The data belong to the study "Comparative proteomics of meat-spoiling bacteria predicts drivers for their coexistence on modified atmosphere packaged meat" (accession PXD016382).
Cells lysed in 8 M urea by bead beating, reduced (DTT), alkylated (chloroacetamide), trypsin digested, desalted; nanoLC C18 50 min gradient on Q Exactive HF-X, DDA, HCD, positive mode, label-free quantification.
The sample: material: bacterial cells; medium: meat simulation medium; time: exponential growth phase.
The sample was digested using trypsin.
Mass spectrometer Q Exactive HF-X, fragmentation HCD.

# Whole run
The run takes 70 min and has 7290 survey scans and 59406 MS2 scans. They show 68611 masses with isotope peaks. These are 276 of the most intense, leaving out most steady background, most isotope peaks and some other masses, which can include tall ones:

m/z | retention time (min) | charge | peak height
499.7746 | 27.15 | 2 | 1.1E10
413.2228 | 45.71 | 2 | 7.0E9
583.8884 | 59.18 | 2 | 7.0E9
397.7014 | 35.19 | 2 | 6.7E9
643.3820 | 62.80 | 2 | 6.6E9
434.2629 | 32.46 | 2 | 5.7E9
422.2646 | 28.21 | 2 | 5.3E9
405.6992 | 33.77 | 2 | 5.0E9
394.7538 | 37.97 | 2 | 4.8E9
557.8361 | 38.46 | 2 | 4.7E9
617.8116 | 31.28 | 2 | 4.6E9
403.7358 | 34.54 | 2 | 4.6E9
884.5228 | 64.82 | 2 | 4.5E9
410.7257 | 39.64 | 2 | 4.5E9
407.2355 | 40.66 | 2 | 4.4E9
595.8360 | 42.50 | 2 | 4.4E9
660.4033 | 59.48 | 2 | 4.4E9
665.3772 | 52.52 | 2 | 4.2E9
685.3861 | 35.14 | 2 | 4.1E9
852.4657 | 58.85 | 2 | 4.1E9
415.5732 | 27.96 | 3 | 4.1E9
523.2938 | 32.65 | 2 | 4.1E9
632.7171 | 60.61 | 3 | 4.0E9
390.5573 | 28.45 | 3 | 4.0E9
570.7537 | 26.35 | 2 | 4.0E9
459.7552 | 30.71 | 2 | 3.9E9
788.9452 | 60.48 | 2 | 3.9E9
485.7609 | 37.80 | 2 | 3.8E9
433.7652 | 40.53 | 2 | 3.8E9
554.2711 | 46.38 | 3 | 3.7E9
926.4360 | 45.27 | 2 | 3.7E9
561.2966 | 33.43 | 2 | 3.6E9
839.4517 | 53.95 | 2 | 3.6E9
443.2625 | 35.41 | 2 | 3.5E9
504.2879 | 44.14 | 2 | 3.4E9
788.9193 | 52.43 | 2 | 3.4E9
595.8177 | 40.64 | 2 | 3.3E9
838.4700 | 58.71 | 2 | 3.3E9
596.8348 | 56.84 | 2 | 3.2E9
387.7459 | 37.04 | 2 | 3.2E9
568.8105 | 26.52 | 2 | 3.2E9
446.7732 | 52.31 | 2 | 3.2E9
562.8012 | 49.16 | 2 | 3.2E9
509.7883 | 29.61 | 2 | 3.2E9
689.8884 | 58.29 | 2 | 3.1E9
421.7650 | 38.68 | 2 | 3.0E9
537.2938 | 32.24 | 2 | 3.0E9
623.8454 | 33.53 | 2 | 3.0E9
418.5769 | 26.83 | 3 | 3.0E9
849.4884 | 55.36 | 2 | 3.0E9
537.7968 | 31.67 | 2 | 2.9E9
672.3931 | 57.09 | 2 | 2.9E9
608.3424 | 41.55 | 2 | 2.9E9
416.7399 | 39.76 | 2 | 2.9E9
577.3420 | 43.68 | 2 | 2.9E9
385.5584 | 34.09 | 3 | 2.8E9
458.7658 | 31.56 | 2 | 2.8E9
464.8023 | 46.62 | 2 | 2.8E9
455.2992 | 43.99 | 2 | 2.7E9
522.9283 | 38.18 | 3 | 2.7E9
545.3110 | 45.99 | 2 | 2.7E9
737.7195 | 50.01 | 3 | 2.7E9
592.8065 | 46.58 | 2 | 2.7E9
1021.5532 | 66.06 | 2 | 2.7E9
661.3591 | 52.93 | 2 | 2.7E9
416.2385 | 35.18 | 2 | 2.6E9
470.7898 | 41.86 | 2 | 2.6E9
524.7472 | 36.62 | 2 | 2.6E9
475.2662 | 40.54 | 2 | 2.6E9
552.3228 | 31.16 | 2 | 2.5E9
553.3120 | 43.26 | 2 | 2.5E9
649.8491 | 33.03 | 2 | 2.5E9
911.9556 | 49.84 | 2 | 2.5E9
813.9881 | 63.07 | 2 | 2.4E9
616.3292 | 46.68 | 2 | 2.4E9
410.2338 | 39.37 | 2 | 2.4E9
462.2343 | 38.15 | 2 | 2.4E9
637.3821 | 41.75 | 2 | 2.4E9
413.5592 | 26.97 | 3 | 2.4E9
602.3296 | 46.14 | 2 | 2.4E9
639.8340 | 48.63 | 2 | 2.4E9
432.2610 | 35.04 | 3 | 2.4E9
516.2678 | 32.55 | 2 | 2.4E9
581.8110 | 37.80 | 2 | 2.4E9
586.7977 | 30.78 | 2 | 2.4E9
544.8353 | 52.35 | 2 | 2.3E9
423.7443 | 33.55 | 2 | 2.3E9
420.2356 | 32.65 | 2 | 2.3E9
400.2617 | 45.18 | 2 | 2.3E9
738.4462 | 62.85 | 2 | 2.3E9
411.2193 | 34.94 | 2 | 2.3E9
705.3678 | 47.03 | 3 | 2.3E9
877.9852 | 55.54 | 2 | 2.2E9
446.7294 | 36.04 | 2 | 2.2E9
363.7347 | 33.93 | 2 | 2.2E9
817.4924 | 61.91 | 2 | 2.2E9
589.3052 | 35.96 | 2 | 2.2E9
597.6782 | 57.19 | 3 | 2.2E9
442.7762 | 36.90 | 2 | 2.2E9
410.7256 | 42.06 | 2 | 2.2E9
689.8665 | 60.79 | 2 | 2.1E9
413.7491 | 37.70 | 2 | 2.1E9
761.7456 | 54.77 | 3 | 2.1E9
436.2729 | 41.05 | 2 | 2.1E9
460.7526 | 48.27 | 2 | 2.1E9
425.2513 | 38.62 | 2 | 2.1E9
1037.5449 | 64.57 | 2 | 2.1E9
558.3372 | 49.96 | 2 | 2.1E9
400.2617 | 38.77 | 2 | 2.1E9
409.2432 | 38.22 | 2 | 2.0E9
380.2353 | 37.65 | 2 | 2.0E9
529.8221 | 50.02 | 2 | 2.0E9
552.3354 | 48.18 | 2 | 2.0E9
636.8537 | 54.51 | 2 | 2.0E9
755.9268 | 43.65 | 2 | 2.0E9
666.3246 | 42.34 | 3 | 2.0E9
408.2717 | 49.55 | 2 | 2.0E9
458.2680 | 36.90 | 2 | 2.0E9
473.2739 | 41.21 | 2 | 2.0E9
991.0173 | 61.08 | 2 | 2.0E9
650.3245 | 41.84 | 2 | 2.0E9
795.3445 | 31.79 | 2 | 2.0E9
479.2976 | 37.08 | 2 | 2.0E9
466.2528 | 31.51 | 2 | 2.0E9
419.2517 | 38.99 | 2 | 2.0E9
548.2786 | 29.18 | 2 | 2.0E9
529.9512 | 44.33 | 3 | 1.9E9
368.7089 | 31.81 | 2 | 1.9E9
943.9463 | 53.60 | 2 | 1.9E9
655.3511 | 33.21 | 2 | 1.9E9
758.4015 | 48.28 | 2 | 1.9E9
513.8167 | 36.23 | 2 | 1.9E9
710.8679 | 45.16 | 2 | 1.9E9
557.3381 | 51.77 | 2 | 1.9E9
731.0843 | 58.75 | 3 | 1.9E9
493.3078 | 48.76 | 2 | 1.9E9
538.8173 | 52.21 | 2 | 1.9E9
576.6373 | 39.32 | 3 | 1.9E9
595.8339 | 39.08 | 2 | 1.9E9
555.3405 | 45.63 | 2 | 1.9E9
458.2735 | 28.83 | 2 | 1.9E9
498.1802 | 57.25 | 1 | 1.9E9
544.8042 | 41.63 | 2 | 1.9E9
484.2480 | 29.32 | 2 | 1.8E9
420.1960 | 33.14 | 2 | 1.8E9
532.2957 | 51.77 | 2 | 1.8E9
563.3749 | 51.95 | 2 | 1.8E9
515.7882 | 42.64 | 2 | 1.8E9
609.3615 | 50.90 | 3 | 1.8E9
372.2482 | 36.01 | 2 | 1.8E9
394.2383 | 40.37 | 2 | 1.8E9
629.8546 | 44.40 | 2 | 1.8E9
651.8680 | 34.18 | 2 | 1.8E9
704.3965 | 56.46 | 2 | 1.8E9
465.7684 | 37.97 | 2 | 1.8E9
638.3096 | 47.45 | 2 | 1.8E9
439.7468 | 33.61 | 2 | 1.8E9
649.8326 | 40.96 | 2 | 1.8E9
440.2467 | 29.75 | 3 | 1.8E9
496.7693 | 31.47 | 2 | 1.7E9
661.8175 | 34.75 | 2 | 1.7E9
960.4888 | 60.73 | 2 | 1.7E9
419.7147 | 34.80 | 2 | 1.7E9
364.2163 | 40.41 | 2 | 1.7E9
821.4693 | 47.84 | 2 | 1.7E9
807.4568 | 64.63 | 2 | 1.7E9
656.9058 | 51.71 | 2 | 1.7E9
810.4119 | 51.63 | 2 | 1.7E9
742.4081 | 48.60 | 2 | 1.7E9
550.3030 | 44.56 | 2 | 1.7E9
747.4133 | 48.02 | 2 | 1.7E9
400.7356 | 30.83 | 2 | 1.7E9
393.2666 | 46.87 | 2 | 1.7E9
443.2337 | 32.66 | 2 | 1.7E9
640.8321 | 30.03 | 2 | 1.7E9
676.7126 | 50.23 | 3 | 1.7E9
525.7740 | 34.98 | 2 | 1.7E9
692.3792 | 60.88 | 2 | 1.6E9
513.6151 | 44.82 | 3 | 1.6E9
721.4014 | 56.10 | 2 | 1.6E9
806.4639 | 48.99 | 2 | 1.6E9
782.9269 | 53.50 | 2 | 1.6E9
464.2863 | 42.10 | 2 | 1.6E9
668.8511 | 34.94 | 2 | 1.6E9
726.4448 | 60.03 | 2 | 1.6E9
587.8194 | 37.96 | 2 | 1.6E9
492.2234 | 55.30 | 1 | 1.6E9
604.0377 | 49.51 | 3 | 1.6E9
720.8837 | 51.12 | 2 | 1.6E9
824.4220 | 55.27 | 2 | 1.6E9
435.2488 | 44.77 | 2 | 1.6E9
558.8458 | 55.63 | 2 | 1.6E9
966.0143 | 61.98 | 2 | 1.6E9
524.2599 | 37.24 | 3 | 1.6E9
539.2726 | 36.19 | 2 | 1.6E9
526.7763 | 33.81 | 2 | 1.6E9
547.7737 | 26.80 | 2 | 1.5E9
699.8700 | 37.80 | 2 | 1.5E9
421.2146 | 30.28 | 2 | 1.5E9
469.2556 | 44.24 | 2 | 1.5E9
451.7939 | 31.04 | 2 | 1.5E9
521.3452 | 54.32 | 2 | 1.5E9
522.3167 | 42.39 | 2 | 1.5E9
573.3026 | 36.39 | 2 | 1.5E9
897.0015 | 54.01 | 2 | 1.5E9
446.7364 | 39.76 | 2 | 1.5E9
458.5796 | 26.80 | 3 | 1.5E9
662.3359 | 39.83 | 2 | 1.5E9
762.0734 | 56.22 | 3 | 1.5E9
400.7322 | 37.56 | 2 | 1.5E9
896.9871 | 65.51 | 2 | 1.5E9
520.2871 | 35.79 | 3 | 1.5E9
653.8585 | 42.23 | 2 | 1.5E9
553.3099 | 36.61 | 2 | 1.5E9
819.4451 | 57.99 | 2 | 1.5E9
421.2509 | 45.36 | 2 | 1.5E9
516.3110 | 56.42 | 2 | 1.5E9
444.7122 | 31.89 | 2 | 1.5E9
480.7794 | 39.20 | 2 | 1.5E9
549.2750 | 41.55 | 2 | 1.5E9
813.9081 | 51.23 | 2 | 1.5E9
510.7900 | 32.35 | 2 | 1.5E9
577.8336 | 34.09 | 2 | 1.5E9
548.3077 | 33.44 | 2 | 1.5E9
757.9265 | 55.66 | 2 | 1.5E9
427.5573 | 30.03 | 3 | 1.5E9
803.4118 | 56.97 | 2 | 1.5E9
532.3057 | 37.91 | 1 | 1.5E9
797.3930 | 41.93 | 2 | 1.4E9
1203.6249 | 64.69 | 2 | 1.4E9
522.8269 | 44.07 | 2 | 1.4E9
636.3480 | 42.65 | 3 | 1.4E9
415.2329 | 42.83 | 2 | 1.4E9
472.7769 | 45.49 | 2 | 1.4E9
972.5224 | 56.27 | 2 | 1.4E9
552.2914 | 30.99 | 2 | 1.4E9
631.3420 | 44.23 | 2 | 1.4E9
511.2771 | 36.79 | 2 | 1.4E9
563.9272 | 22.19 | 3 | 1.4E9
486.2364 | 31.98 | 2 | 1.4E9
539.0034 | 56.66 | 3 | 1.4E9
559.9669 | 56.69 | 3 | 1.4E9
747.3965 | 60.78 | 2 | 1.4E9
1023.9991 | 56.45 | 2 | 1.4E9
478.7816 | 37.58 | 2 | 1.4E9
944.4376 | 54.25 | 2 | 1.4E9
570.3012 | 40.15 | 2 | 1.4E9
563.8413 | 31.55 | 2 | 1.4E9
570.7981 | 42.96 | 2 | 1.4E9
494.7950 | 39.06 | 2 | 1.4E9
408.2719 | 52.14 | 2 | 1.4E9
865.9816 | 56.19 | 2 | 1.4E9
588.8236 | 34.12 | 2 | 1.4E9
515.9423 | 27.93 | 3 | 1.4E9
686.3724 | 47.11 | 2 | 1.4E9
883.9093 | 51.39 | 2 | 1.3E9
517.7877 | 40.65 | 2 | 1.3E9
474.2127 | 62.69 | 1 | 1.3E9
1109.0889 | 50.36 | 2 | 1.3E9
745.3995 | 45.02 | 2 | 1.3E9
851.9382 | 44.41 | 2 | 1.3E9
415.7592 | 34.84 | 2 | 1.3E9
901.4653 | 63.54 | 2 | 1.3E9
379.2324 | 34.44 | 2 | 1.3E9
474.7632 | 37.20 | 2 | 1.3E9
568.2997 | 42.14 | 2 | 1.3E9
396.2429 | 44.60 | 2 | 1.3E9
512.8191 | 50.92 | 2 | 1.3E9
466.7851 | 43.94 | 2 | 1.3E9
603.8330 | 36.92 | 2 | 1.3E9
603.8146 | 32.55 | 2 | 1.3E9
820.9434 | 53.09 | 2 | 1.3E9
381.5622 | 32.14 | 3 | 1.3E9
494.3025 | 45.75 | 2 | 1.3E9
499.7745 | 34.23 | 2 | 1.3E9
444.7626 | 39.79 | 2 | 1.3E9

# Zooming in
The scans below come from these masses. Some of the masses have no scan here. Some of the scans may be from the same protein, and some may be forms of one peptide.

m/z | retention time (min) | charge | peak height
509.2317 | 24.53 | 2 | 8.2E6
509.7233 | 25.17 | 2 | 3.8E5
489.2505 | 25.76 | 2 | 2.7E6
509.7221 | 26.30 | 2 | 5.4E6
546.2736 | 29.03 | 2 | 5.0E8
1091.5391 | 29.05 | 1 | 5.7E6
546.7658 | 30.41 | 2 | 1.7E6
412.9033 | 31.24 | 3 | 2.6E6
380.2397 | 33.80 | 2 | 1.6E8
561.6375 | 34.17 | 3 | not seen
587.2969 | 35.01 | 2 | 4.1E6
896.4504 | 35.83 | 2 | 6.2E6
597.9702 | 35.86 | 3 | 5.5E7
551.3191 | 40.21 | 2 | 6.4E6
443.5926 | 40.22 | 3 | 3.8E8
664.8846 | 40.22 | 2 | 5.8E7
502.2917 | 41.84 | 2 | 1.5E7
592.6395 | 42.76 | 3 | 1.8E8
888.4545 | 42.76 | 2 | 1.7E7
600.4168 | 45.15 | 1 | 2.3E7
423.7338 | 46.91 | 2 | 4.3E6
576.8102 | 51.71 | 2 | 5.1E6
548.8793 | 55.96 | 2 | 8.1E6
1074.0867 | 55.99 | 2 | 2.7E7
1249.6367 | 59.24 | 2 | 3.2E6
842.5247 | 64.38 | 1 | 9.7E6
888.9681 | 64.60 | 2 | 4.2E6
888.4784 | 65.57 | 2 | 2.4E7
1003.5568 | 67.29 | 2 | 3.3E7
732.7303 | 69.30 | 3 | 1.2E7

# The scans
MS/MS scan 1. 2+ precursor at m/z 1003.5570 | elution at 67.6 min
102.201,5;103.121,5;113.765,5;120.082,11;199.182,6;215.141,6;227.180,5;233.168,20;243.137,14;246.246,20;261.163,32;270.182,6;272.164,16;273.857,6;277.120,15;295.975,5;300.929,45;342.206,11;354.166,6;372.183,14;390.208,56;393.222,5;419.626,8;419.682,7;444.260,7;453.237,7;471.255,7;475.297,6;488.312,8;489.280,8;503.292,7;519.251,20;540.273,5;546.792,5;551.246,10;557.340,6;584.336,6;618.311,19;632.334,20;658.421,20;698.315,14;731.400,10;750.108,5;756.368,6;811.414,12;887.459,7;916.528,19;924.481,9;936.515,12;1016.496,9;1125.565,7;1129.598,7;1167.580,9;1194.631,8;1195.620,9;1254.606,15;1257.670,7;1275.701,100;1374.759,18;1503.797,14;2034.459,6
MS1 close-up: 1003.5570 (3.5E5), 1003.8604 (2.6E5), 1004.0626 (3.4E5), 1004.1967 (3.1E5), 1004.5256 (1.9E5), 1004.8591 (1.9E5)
Matched peaks:
1275.701: y11
390.208: b3
261.163: b2
519.251: internal-FEIE
632.334: b5
658.421: y6
233.168: a2
1374.759: y12
277.120: internal-FE
243.137: internal-EI
1503.797: y13
372.183: internal-EIE
936.515: y8
342.206: internal-IEV
120.082: immonium F
731.400: b6
488.312: y4
503.292: b4
1257.670: y11-H2O
215.141: internal-EI-CO
270.182: internal-GLV
475.297: a4
First choice: LFEIEVPEIYDGLVEIK 0.99
Source protein: Transcription termination/antitermination protein NusA (nusA, A0A1D2LU93)

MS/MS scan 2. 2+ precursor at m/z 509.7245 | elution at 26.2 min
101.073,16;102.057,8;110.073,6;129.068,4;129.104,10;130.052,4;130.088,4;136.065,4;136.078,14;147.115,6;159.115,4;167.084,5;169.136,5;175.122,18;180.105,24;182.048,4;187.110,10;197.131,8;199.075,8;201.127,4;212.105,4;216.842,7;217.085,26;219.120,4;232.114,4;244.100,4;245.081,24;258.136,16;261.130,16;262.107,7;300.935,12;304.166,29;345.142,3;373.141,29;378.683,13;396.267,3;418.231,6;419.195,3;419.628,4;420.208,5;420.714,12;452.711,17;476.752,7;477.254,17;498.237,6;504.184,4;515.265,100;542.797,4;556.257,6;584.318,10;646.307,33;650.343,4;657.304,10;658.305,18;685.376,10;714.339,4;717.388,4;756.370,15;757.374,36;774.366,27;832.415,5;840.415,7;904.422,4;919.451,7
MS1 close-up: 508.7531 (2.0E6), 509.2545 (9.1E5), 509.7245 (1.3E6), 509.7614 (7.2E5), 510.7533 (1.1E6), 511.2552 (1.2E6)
Matched peaks:
515.265: y4
646.307: y5
373.141: b3
304.166: y2
774.366: y6
217.085: a2
245.081: b2
175.122: y1
101.073: immonium Q
258.136: y4²⁺
378.683: y6-H2O²⁺
102.057: immonium E
498.237: y4-NH3
212.105: internal-PN
504.184: b4
345.142: a3
First choice: N(deam)EQMPNER 0.98
Source protein: Transcription termination/antitermination protein NusA (nusA, A0A1D2LU93)

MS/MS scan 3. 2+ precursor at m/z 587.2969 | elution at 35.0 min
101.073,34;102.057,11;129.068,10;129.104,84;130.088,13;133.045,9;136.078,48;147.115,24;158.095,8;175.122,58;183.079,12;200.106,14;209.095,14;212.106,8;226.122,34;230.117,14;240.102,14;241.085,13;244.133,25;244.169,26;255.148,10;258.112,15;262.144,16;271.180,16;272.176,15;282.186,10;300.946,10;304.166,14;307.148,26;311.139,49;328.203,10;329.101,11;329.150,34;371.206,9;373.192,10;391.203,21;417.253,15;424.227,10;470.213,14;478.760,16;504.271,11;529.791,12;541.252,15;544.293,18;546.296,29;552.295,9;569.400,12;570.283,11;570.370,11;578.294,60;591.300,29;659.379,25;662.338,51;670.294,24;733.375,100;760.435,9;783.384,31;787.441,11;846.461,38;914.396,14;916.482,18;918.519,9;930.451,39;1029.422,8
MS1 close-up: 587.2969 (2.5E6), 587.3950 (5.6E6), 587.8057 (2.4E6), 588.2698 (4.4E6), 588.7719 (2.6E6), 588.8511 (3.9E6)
Matched peaks:
129.104: y1-H2O
136.078: immonium Y
930.451: y7
226.122: b2-H2O
783.384: y6
307.148: y2
244.133: b2
670.294: y5
147.115: y1
391.203: b3
541.252: y4
470.213: y3
130.088: y1-NH3
102.057: immonium E
373.192: b3-H2O
133.045: immonium C(cam)
First choice: DKFIEAYC(cam)K 0.90
Source protein: Beta-lactamase-related domain-containing protein (CNY62_10170, A0A1D2LFV7)
Likely also present: EAQIAASTMPR (2+), giving y1 175.122, y2 272.176, b3 329.150, y4 504.271, y5 591.300, y6 662.338, y7 733.375, y8 846.461

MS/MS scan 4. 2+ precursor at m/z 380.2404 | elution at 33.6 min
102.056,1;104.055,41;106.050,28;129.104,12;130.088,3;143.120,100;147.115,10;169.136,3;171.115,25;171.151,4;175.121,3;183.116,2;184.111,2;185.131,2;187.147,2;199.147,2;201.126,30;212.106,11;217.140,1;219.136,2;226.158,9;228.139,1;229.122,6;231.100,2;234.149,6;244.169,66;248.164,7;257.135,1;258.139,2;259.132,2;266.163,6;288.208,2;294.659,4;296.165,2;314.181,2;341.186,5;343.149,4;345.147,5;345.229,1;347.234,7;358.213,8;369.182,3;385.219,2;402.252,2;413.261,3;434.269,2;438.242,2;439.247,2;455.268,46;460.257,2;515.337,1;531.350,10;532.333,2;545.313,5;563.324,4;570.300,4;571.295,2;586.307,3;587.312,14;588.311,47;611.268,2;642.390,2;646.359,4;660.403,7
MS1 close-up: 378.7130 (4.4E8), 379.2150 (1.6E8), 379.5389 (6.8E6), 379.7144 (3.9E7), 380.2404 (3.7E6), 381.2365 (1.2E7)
Matched peaks:
201.126: a2
129.104: y1-H2O
147.115: y1
660.403: y6
347.234: y3
234.149: y2
229.122: b2
130.088: y1-NH3
642.390: y6-H2O
102.056: immonium E
First choice: VEAILSK 0.80
Source protein: Transcription termination/antitermination protein NusA (nusA, A0A1D2LU93), if the peptide is right

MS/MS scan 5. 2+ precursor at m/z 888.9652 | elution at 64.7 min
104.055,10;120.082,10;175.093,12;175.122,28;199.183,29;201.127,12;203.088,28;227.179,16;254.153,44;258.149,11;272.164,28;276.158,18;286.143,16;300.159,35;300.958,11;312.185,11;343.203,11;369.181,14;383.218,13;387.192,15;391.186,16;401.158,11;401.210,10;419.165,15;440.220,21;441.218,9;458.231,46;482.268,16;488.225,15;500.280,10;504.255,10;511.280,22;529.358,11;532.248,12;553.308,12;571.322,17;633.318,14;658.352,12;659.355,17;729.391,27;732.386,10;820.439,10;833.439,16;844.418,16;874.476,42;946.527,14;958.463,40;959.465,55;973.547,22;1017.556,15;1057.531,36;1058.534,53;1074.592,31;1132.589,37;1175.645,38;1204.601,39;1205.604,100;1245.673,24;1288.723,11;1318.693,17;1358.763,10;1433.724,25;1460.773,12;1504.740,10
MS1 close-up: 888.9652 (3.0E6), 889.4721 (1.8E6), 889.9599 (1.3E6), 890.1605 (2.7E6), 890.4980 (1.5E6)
Matched peaks:
1132.589: y10
1245.673: y11
276.158: y2
833.439: y7
391.186: y3
1017.556: y9
419.165: b4
633.318: y5
946.527: y8
532.248: b5
258.149: y2-H2O
401.158: b4-H2O
504.255: a5
1358.763: y12
732.386: y6
500.280: y9-H2O²⁺
104.055: immonium M
First choice: MGTELLDALTVLEN(deam)EK 0.99
Source protein: Transcription termination/antitermination protein NusA (nusA, A0A1D2LU93)

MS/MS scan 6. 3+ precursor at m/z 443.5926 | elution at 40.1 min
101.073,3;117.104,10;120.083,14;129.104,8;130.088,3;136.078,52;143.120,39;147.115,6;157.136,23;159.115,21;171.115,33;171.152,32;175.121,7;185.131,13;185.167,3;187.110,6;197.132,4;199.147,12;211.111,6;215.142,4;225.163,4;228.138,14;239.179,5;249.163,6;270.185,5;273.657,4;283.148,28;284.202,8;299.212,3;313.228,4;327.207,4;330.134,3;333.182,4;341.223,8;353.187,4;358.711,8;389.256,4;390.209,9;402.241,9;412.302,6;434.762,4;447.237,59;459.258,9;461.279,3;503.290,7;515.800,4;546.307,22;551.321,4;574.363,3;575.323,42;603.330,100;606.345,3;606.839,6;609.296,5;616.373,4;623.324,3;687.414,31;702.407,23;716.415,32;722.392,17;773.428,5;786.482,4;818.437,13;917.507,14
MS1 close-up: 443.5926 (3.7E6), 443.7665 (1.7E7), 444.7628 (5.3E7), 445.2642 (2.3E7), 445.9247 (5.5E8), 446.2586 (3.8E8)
Matched peaks:
228.138: b2
917.507: y8
818.437: y7
459.258: y8²⁺
129.104: y1-H2O
211.111: b2-NH3
147.115: y1
606.839: y11-NH3²⁺
333.182: y3
551.321: y10²⁺
515.800: y9²⁺
461.279: y4
574.363: y5
606.345: y11-H2O²⁺
130.088: y1-NH3
101.073: immonium Q
First choice: VQAIVDELKGEK 0.90
Source protein: Transcription termination/antitermination protein NusA (nusA, A0A1D2LU93)

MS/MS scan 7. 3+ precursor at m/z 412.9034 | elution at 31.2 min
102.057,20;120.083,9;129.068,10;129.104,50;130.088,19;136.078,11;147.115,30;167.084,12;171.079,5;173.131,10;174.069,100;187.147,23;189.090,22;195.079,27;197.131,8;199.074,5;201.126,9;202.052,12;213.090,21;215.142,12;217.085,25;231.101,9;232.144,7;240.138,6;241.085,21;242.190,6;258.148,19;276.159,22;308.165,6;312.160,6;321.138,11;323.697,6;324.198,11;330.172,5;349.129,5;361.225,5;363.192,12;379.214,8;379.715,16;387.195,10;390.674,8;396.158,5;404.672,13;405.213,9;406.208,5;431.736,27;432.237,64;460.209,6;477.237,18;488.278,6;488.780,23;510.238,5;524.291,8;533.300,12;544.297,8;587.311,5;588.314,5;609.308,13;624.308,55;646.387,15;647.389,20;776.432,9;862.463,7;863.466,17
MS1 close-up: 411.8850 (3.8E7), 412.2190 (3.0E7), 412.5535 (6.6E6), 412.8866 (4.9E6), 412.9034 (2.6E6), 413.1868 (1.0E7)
Matched peaks:
189.090: b2
136.078: immonium Y
524.291: y4
171.079: b2-H2O
361.225: y3
First choice: TSKGPQIYVSR via the M+1 peak 0.70
Source protein: Transcription termination/antitermination protein NusA (nusA, A0A1D2LU93), if the peptide is right

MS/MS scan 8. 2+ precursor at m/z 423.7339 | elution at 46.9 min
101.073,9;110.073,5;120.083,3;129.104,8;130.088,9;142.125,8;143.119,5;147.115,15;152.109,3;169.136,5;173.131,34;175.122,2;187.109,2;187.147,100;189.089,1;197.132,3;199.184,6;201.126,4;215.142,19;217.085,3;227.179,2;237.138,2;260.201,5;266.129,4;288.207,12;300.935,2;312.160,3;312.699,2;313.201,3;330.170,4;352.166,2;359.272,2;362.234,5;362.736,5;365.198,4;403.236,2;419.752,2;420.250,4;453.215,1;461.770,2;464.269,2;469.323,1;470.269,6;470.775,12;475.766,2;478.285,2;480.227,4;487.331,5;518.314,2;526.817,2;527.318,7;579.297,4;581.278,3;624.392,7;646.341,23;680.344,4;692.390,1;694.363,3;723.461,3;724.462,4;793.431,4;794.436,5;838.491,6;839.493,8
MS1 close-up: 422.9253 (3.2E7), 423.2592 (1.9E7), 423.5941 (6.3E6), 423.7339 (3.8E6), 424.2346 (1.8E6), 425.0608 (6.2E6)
Matched peaks:
173.131: a2
646.341: y5
288.207: y2
201.126: b2
175.122: y1
403.236: y3
First choice: SIGWDLR 0.80
Source protein: Beta-lactamase-related domain-containing protein (CNY62_10170, A0A1D2LFV7), if the peptide is right
Likely also present: TLLTDVHQVIK (3+), giving y1 147.115, b2 215.142, y2 260.201, y3 359.272, y4 487.331, y5 624.392, y6 723.461, y7 838.491

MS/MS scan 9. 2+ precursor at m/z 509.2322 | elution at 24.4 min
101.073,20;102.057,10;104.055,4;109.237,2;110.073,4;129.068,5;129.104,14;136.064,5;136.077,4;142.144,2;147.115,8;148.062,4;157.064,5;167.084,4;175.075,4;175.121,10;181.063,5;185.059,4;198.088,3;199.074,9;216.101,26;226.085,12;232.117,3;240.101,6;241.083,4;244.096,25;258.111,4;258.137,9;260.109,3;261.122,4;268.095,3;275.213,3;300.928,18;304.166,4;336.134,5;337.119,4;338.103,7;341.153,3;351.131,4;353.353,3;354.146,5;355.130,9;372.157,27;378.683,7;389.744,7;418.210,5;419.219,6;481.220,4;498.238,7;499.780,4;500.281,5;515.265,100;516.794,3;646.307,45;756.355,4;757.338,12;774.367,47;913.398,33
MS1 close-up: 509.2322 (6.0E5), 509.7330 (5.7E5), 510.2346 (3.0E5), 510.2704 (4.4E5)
Against scan 2, this peptide measures about 0.98 Da lighter. Recurring here: that scan's y1, y2, y4, y4²⁺, y5 and y6. Moved by the same mass: scan 2's b2 to 244.096, b3 to 372.157.
Matched peaks:
515.265: y4
774.367: y6
646.307: y5
372.157: b3
216.101: a2
244.096: b2
101.073: immonium Q
226.085: b2-H2O
757.338: y6-NH3
175.121: y1
102.057: immonium E
355.130: b3-NH3
258.137: y4²⁺
378.683: y6-H2O²⁺
498.238: y4-NH3
240.101: internal-EQ-H2O
418.210: y3
354.146: b3-H2O
756.355: y6-H2O
104.055: immonium M
258.111: internal-EQ
304.166: y2
341.153: internal-PNE
260.109: internal-QM
First choice: NEQMPNER 0.98
Source protein: Transcription termination/antitermination protein NusA (nusA, A0A1D2LU93)

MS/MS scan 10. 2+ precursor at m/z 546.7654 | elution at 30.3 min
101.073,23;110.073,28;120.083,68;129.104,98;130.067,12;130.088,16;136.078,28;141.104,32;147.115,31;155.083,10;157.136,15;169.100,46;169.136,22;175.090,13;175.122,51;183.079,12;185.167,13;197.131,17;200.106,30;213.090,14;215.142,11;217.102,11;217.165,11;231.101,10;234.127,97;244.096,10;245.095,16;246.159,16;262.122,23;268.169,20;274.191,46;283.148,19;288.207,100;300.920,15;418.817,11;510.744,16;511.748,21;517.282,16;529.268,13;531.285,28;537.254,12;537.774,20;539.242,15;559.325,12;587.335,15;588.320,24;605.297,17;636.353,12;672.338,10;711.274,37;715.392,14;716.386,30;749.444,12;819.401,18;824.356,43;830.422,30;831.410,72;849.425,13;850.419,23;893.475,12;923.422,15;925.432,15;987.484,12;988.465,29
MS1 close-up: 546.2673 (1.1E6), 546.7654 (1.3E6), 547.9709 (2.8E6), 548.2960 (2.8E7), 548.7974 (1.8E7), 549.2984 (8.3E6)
Matched peaks:
234.127: a2
831.410: y7
120.083: immonium F
175.122: y1
274.191: y2
716.386: y6
588.320: y5
101.073: immonium Q
262.122: b2
245.095: b2-NH3
517.282: y4
First choice: NFDQAQN(deam)VR 0.95
Source protein: Transcription termination/antitermination protein NusA (nusA, A0A1D2LU93)

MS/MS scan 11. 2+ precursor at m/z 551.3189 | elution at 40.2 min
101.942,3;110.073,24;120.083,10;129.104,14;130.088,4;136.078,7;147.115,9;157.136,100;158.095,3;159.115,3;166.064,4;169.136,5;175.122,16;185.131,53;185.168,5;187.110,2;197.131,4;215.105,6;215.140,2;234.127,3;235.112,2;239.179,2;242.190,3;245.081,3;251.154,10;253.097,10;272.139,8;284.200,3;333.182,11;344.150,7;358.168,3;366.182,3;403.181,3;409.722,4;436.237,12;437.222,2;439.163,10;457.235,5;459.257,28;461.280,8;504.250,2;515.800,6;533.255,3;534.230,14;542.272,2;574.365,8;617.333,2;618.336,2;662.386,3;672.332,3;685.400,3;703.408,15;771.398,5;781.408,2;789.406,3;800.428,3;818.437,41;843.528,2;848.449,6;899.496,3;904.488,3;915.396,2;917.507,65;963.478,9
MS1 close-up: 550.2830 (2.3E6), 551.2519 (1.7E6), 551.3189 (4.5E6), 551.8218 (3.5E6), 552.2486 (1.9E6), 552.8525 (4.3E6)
Against scan 6, this peptide measures about 227.13 Da lighter. The two peak together, so the shorter may have broken off the longer in the ion source. The peaks in common include that scan's y1, y3, y4, y5, y7, y8, y8²⁺ and y9²⁺.
Matched peaks:
157.136: a2
917.507: y8
185.131: b2
818.437: y7
459.257: y8²⁺
703.408: y6
129.104: y1-H2O
333.182: y3
147.115: y1
574.365: y5
461.280: y4
344.150: internal-VDE
215.105: internal-VD
515.800: y9²⁺
457.235: internal-IVDE
409.722: y7²⁺
130.088: y1-NH3
899.496: y8-H2O
284.200: b3
800.428: y7-H2O
245.081: internal-DE
242.190: internal-LK
685.400: y6-H2O
358.168: internal-DEL
187.110: internal-VD-CO
First choice: AIVDELKGEK 0.99
Source protein: Transcription termination/antitermination protein NusA (nusA, A0A1D2LU93)

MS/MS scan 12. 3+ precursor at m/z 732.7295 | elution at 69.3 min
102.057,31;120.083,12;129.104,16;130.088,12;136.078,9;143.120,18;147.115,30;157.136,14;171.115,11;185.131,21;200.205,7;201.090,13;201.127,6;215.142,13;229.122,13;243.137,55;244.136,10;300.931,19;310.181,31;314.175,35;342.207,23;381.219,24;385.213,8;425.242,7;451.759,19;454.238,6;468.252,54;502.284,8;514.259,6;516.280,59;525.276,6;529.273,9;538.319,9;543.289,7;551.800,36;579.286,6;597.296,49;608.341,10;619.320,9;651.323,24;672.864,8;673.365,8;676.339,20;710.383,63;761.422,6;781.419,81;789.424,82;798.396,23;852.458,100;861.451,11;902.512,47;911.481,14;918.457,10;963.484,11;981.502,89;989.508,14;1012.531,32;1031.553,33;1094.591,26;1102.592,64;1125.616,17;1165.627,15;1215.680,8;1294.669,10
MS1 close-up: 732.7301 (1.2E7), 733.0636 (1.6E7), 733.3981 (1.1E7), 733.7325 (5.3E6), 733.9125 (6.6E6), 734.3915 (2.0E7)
Matched peaks:
852.458: y8
981.502: y9
789.424: b7
781.419: y7
1102.592: b10
710.383: y6
516.280: b9²⁺
243.137: internal-IE
468.252: y4
597.296: y5
902.512: b8
551.800: b10²⁺
314.175: internal-IEA
1031.553: b9
310.181: y2
102.057: immonium E
147.115: y1
1094.591: y10
381.219: y3
185.131: internal-AL
676.339: b6
451.759: b8²⁺
143.120: a2
129.104: y1-H2O
1165.627: y11
157.136: internal-AL-CO
215.142: internal-IE-CO
201.090: internal-EA
229.122: internal-ID
120.083: immonium F
130.088: y1-NH3
963.484: y9-H2O
171.115: b2
1294.669: y12
608.341: b11²⁺
136.078: immonium Y
529.273: b5
385.213: internal-ALEA
673.365: b12²⁺ iso1
672.864: b12²⁺
1215.680: b11
543.289: b10-NH3²⁺
201.127: internal-ID-CO
579.286: y5-H2O
First choice: GIDKDFIIEALEAALESAYK 0.99
Source protein: Transcription termination/antitermination protein NusA (nusA, A0A1D2LU93)

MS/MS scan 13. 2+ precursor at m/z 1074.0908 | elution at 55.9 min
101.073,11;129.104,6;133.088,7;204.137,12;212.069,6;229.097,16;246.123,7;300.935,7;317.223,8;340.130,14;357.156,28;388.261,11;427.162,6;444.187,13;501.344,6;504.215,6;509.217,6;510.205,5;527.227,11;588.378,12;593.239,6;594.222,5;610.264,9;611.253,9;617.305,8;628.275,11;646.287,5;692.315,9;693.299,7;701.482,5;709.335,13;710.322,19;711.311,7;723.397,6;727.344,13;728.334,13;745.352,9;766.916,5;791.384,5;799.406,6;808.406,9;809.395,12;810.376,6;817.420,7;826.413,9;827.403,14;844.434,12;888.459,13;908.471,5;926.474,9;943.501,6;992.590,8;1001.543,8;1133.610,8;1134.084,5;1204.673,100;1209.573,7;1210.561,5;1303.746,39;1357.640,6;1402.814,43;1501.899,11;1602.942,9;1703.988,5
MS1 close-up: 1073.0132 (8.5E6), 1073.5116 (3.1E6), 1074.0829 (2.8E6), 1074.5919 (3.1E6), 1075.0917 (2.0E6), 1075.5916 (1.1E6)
Matched peaks:
1204.673: y11
1402.814: y13
1303.746: y12
357.156: b3
229.097: b2
827.403: b8-NH3
340.130: b3-NH3
727.344: b7-H2O
728.334: b7-NH3
444.187: b4
588.378: y6
844.434: b8
204.137: y2
388.261: y4
101.073: immonium Q
628.275: b6-H2O
1501.899: y14
527.227: b5-H2O
1602.942: y15
826.413: b8-H2O
926.474: b9-NH3
745.352: b7
617.305: internal-PDYQL
317.223: y3
992.590: y9
943.501: b9
427.162: b4-NH3
212.069: b2-NH3
129.104: y1-H2O
504.215: internal-PDYQ
501.344: y5
646.287: b6
1703.988: y16
First choice: NNQSTTVVVPDYQLSLAIGK 0.99
Source protein: Transcription termination/antitermination protein NusA (nusA, A0A1D2LU93)

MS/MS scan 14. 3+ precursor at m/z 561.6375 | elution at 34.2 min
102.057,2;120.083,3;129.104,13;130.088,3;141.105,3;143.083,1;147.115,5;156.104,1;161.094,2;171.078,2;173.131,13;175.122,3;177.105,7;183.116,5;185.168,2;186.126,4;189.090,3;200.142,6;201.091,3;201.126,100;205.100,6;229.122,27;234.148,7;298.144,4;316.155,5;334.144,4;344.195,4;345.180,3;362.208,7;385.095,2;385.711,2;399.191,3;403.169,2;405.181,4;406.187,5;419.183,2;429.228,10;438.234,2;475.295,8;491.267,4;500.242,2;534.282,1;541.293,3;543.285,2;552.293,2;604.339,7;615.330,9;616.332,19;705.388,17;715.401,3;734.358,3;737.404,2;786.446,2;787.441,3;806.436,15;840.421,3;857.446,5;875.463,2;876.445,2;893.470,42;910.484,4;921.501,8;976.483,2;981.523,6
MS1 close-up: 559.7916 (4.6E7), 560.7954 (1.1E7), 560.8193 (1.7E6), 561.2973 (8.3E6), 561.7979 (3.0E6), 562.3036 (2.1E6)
Matched peaks:
200.142: b2
981.523: y8
183.116: b2-NH3
491.267: y8²⁺
175.122: y1
541.293: y4
102.057: immonium E
First choice: AKLEC(cam)VPTELHTQR via the M+1 peak 0.30
Source protein: Beta-lactamase-related domain-containing protein (CNY62_10170, A0A1D2LFV7), if the peptide is right

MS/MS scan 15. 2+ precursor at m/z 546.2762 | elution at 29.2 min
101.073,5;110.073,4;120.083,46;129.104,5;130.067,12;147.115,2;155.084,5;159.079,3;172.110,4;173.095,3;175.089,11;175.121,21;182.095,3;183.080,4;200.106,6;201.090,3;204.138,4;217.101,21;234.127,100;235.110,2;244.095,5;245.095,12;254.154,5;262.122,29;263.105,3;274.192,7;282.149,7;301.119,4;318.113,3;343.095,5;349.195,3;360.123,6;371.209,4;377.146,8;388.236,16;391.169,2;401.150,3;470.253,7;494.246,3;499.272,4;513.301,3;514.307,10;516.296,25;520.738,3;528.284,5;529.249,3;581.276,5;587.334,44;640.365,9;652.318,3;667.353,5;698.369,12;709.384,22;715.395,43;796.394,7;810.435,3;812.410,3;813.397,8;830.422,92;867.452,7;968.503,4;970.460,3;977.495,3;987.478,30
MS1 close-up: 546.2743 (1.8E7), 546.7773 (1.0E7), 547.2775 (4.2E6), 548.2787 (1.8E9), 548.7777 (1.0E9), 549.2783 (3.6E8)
Against scan 10, this peptide measures about 0.98 Da lighter. Recurring here: scan 10's b2, y1 and y2. Shifted by that mass: that scan's y4 to 516.296, y5 to 587.334, y6 to 715.395, y7 to 830.422.
Matched peaks:
234.127: a2
830.422: y7
120.083: immonium F
587.334: y5
715.395: y6
262.122: b2
516.296: y4
175.121: y1
388.236: y3
698.369: y6-NH3
245.095: b2-NH3
813.397: y7-NH3
274.192: y2
200.106: internal-QA
360.123: b3-NH3
101.073: immonium Q
244.095: internal-DQ
499.272: y4-NH3
172.110: internal-QA-CO
371.209: y3-NH3
263.105: internal-FD
977.495: y8
812.410: y7-H2O
235.110: internal-FD-CO
391.169: internal-FDQ
First choice: NFDQAQNVR 0.90
Source protein: Transcription termination/antitermination protein NusA (nusA, A0A1D2LU93)

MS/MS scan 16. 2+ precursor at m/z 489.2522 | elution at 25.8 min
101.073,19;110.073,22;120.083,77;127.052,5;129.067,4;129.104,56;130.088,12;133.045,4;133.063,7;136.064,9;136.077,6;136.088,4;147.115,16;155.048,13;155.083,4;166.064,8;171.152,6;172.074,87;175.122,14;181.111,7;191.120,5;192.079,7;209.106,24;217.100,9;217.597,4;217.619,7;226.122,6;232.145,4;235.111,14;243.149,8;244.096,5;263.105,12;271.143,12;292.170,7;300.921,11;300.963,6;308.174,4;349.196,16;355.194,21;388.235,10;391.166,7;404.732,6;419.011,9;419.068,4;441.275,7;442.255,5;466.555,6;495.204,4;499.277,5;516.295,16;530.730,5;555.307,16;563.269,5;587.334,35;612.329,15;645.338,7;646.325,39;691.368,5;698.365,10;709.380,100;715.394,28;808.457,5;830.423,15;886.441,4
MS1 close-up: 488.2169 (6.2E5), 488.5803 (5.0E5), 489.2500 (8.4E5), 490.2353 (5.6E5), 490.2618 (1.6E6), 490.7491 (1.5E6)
Compared with scan 15, the neutral mass is about 114.05 Da lighter. The peaks in common include scan 15's y1, y3, y4, y5, y6 and y7.
Matched peaks:
120.083: immonium F
587.334: y5
715.394: y6
101.073: immonium Q
516.295: y4
830.423: y7
235.111: a2
175.122: y1
263.105: b2
388.235: y3
698.365: y6-NH3
391.166: b3
First choice: FDQAQNVR 0.99
Source protein: Transcription termination/antitermination protein NusA (nusA, A0A1D2LU93)

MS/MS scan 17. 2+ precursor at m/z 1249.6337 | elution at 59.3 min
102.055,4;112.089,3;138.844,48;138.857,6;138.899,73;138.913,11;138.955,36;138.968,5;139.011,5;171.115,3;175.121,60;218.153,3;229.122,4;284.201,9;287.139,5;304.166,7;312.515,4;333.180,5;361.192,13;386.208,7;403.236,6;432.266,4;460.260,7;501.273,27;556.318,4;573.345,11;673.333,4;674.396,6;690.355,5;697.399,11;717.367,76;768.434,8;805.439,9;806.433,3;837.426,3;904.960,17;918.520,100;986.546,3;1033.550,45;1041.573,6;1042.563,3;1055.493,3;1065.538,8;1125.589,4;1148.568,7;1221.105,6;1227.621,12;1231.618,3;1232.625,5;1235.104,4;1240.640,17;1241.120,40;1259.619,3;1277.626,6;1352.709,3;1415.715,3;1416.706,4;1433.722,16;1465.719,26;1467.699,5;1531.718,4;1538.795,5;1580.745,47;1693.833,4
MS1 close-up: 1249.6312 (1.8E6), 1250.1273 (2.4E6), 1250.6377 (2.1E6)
Matched peaks:
918.520: y8
717.367: y12²⁺
175.121: y1
1580.745: b13
1033.550: y9
1241.120: precursor-NH3²⁺
1465.719: b12
904.960: y15²⁺
1433.722: y12
573.345: y5
284.201: b3
805.439: y7
1065.538: b9
386.208: y3-NH3
1148.568: y10
304.166: y2
403.236: y3
674.396: y6
1277.626: y11
287.139: y2-NH3
690.355: b6
673.333: b6-NH3
1531.718: y13-NH3
102.055: immonium E
556.318: y5-NH3
1416.706: y12-NH3
1693.833: b14
229.122: internal-ID
1415.715: y12-H2O
112.089: immonium R-NH3
171.115: b2
1259.619: y11-H2O
837.426: b7
First choice: GIIYNEFIDREDDIMTGIVER 0.99
Source protein: Transcription termination/antitermination protein NusA (nusA, A0A1D2LU93)

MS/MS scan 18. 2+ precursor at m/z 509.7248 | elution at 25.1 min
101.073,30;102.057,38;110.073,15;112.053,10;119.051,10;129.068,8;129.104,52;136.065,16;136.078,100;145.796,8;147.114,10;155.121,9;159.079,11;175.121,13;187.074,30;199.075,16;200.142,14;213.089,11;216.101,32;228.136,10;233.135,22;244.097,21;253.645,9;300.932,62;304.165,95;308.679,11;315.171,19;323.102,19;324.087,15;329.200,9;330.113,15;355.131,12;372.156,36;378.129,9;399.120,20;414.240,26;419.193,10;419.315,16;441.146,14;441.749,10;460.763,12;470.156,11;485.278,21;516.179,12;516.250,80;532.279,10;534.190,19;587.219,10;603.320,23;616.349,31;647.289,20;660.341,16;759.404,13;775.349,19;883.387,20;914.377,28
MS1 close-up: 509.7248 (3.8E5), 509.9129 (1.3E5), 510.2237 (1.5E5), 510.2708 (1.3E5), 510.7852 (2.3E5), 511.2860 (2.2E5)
Relative to scan 9, this peptide measures about 0.99 Da heavier. Recurring here: scan 9's b2, b3, y1 and y2. Shifted by that mass: scan 9's y3 to 419.193, y4 to 516.250, y5 to 647.289, y6 to 775.349.
Matched peaks:
304.165: y2
516.250: y4
102.057: immonium E
372.156: b3
216.101: a2
101.073: immonium Q
244.097: b2
647.289: y5
775.349: y6
175.121: y1
355.131: b3-NH3
419.193: y3
First choice: NEQMPN(deam)ER 0.99
Source protein: Transcription termination/antitermination protein NusA (nusA, A0A1D2LU93)

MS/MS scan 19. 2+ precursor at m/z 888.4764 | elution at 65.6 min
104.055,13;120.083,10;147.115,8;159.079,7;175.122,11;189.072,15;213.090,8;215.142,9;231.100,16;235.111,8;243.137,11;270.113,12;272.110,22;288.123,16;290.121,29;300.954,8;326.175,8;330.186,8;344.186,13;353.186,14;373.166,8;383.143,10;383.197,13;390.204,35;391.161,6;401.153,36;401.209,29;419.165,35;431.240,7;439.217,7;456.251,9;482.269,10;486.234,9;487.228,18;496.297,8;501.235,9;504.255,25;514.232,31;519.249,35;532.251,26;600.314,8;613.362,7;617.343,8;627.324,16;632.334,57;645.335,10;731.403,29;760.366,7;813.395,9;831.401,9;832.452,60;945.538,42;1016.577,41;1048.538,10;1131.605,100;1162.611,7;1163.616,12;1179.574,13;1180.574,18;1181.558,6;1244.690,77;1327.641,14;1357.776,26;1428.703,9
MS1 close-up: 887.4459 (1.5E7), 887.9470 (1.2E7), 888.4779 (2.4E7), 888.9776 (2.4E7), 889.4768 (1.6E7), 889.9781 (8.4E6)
Against scan 5, the neutral mass is about 0.98 Da lighter. Recurring here: that scan's b4 and b5. Shifted by that mass: that scan's y3 to 390.204, y5 to 632.334, y6 to 731.403, y7 to 832.452, y8 to 945.538.
Matched peaks:
1131.605: y10
1244.690: y11
832.452: y7
632.334: y5
945.538: y8
1016.577: y9
401.153: b4-H2O
519.249: y4
390.204: y3
419.165: b4
731.403: y6
290.121: b3
401.209: internal-GTEL
532.251: b5
1357.776: y12
504.255: a5
272.110: b3-H2O
627.324: b6-H2O
288.123: internal-GTE
231.100: internal-TE
189.072: b2
344.186: internal-TEL
104.055: immonium M
270.113: internal-GTE-H2O
243.137: internal-EL
645.335: b6
456.251: internal-VLEN
813.395: b8-H2O
215.142: internal-LT
831.401: b8
501.235: y4-H2O
617.343: a6
213.090: internal-TE-H2O
147.115: y1
326.175: internal-TEL-H2O
760.366: b7
159.079: internal-GT
First choice: MGTELLDALTVLENEK 0.90
Source protein: Transcription termination/antitermination protein NusA (nusA, A0A1D2LU93)

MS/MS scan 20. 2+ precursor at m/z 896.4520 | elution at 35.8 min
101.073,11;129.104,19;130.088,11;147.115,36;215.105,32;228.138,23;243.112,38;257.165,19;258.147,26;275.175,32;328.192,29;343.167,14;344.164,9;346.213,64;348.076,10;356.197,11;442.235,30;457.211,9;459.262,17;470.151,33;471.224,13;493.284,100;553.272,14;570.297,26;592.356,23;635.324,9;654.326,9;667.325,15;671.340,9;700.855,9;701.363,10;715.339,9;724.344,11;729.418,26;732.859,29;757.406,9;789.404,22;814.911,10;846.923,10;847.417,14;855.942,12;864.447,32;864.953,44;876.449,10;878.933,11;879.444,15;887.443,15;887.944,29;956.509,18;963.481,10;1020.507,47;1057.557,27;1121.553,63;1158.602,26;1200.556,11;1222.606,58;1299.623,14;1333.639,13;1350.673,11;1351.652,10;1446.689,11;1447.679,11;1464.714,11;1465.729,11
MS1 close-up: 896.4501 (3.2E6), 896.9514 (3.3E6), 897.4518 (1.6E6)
Matched peaks:
493.284: y4
346.213: y3
1121.553: y10
1222.606: y11
1020.507: y9
864.953: precursor-CH4SO²⁺ iso1
243.112: internal-NQ
147.115: y1
864.447: precursor-CH4SO²⁺
275.175: y2
215.105: b2
442.235: b4
732.859: y13²⁺
328.192: b3
887.944: precursor-NH3²⁺
1057.557: y10-CH4SO
258.147: y2-NH3
1158.602: y11-CH4SO
570.297: b5
729.418: y6
592.356: y5
228.138: internal-IN
789.404: y14²⁺
129.104: y1-H2O
257.165: y2-H2O
956.509: y9-CH4SO
887.443: precursor-H2O²⁺
667.325: y12-NH3²⁺
343.167: internal-DIN
553.272: b5-NH3
1299.623: b12
471.224: internal-DINQ
1333.639: y12-NH3
1200.556: b11
356.197: internal-INQ
1447.679: y13-NH3
1465.729: y13 iso1
1464.714: y13
101.073: immonium Q
130.088: y1-NH3
724.344: y13-NH3²⁺
1350.673: y12
1446.689: b13
876.449: y7
846.923: y15²⁺
701.363: y13-CH4SO²⁺ iso1
963.481: y8
814.911: y15-CH4SO²⁺
671.340: b6
715.339: b13-NH3²⁺
700.855: y13-CH4SO²⁺
344.164: internal-NQT
757.406: y14-CH4SO²⁺
654.326: b6-NH3
First choice: VDINQTTGSM(ox)HVFAQK 0.99
Source protein: Transcription termination/antitermination protein NusA (nusA, A0A1D2LU93)

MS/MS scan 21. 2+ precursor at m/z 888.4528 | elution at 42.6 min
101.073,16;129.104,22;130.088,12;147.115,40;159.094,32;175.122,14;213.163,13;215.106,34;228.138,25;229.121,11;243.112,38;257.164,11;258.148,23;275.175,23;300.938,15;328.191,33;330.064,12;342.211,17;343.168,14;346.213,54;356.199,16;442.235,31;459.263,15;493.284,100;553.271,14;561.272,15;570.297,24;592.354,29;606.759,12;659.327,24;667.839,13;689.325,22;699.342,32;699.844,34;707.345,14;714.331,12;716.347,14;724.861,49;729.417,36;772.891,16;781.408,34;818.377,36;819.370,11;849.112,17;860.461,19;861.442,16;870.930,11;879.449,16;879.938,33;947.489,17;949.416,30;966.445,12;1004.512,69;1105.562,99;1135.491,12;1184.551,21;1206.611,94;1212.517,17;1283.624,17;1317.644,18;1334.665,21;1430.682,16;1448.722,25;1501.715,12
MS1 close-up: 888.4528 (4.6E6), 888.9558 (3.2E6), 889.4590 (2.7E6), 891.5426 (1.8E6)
Against scan 20, this peptide measures about 16.00 Da lighter. The peaks in common include that scan's b4, b5, y1, y2, y3, y4, y5 and y6. Shifted by that mass: scan 20's b11 to 1184.551, b12 to 1283.624, b13 to 1430.682, y7 to 860.461, y8 to 947.489.
Matched peaks:
493.284: y4
1105.562: y10
1206.611: y11
1004.512: y9
346.213: y3
724.861: y13²⁺
147.115: y1
243.112: internal-NQ
729.417: y6
215.106: b2
781.408: y14²⁺
328.191: b3
879.938: precursor-NH3²⁺
442.235: b4
592.354: y5
228.138: internal-IN
1448.722: y13
659.327: y12-NH3²⁺
570.297: b5
275.175: y2
258.148: y2-NH3
129.104: y1-H2O
1334.665: y12
1184.551: b11
860.461: y7
1317.644: y12-NH3
1283.624: b12
947.489: y8
1430.682: b13
772.891: y14-NH3²⁺
879.449: precursor-H2O²⁺
101.073: immonium Q
356.199: internal-INQ
343.168: internal-DIN
716.347: y13-NH3²⁺
553.271: b5-NH3
667.839: y12²⁺
130.088: y1-NH3
229.121: internal-DI
257.164: y2-H2O
First choice: VDINQTTGSMHVFAQK 0.99
Source protein: Transcription termination/antitermination protein NusA (nusA, A0A1D2LU93)

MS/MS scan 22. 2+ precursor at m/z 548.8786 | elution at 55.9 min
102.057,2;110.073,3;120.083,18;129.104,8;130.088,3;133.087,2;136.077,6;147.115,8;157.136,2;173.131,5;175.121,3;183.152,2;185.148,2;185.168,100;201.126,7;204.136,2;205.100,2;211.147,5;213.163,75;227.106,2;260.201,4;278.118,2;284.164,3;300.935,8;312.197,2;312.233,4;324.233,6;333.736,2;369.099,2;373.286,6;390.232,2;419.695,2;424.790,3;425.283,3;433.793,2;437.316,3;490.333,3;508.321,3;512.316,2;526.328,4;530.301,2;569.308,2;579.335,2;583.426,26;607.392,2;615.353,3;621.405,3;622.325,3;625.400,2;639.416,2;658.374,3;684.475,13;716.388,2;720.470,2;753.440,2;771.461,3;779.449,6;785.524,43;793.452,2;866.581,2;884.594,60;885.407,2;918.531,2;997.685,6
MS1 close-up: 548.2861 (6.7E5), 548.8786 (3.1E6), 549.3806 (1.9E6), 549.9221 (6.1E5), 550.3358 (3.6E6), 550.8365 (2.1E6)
Matched peaks:
185.168: a2
213.163: b2
884.594: y8
785.524: y7
583.426: y5
684.475: y6
147.115: y1
129.104: y1-H2O
201.126: internal-VT
997.685: y9
324.233: internal-PLL
373.286: y3
173.131: internal-VT-CO
211.147: internal-PL
312.233: b3
260.201: y2
437.316: internal-PLLL
130.088: y1-NH3
425.283: internal-TPLL
490.333: y9-H2O²⁺
183.152: internal-PL-CO
333.736: y6-H2O²⁺
433.793: y8-H2O²⁺
866.581: y8-H2O
312.197: internal-TPL
First choice: VLVTTPLLLK 0.99
Source protein: Beta-lactamase-related domain-containing protein (CNY62_10170, A0A1D2LFV7)

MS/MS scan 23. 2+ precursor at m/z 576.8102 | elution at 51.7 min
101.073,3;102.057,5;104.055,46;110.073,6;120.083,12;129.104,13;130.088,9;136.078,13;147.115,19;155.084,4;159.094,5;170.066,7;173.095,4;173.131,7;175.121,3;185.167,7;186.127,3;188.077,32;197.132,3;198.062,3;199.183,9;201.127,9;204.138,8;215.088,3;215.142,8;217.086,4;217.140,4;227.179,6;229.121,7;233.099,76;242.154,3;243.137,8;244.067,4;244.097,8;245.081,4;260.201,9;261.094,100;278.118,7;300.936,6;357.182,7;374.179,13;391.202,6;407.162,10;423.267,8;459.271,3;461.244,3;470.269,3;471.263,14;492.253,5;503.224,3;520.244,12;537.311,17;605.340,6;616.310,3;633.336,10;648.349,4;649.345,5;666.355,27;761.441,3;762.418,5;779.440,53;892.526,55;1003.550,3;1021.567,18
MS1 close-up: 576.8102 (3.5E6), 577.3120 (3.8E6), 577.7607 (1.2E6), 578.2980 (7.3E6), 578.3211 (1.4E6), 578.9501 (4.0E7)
Matched peaks:
261.094: b2
233.099: a2
892.526: y7
779.440: y6
104.055: immonium M
666.355: y5
147.115: y1
1021.567: y8
537.311: y4
374.179: b3
129.104: y1-H2O
136.078: immonium Y
520.244: internal-LENY
407.162: internal-ENY
199.183: internal-IL-CO
260.201: y2
130.088: y1-NH3
423.267: y3
243.137: internal-EI
244.097: internal-EN
215.142: internal-EI-CO
357.182: internal-LEN
278.118: internal-NY
391.202: internal-NYI
227.179: internal-IL
102.057: immonium E
762.418: y6-NH3
648.349: y5-H2O
470.269: internal-ILEN
616.310: b5
First choice: MEILENYIK 0.99
Source protein: Beta-lactamase-related domain-containing protein (CNY62_10170, A0A1D2LFV7)

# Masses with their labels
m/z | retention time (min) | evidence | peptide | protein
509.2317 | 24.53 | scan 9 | NEQMPNER | nusA
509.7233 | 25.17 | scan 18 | NEQMPN(deam)ER | nusA
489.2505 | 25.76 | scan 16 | FDQAQNVR | nusA
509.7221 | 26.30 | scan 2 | N(deam)EQMPNER | nusA
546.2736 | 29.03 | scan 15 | NFDQAQNVR | nusA
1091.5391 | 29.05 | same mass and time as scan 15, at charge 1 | NFDQAQNVR | nusA
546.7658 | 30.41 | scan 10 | NFDQAQN(deam)VR | nusA
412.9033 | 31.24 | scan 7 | TSKGPQIYVSR via the M+1 peak (uncertain) | nusA, if the peptide is right
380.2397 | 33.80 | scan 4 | VEAILSK (uncertain) | nusA, if the peptide is right
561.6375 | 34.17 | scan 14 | AKLEC(cam)VPTELHTQR via the M+1 peak (only a guess) | Beta-lactamase-related domain-containing protein (A0A1D2LFV7), if the peptide is right
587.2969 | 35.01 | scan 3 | DKFIEAYC(cam)K | Beta-lactamase-related domain-containing protein (A0A1D2LFV7)
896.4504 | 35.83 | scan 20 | VDINQTTGSM(ox)HVFAQK | nusA
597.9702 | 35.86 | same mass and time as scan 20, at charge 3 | VDINQTTGSM(ox)HVFAQK | nusA
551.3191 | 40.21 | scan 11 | AIVDELKGEK | nusA
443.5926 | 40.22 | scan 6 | VQAIVDELKGEK | nusA
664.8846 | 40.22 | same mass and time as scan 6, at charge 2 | VQAIVDELKGEK | nusA
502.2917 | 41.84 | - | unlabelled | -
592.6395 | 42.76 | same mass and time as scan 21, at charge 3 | VDINQTTGSMHVFAQK | nusA
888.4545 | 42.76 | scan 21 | VDINQTTGSMHVFAQK | nusA
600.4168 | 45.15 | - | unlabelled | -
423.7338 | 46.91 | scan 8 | SIGWDLR (uncertain) | Beta-lactamase-related domain-containing protein (A0A1D2LFV7), if the peptide is right
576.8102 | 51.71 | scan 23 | MEILENYIK | Beta-lactamase-related domain-containing protein (A0A1D2LFV7)
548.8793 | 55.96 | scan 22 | VLVTTPLLLK | Beta-lactamase-related domain-containing protein (A0A1D2LFV7)
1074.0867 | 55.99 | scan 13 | NNQSTTVVVPDYQLSLAIGK | nusA
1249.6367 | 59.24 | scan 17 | GIIYNEFIDREDDIMTGIVER | nusA
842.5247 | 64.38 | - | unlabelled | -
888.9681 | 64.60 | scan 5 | MGTELLDALTVLEN(deam)EK | nusA
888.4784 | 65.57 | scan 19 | MGTELLDALTVLENEK | nusA
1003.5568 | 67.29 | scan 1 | LFEIEVPEIYDGLVEIK | nusA
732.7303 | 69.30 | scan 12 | GIDKDFIIEALEAALESAYK | nusA

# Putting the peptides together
- Scans 1, 2, 5, 6, 9, 10, 11, 12, 13, 15, 16, 17, 18, 19, 20 and 21: 11 peptides of Transcription termination/antitermination protein NusA (nusA, A0A1D2LU93). These scans cover residues 1-36, 38-62, 124-144, 164-171, 207-223, 258-269 and 300-319 of its 397 residues. Scans 4 and 7 may belong here too.
- Scans 3, 22 and 23: 3 peptides of Beta-lactamase-related domain-containing protein (CNY62_10170, A0A1D2LFV7). These scans cover residues 1-9, 61-70 and 323-331 of its 332 residues. Scans 8 and 14 may belong here too.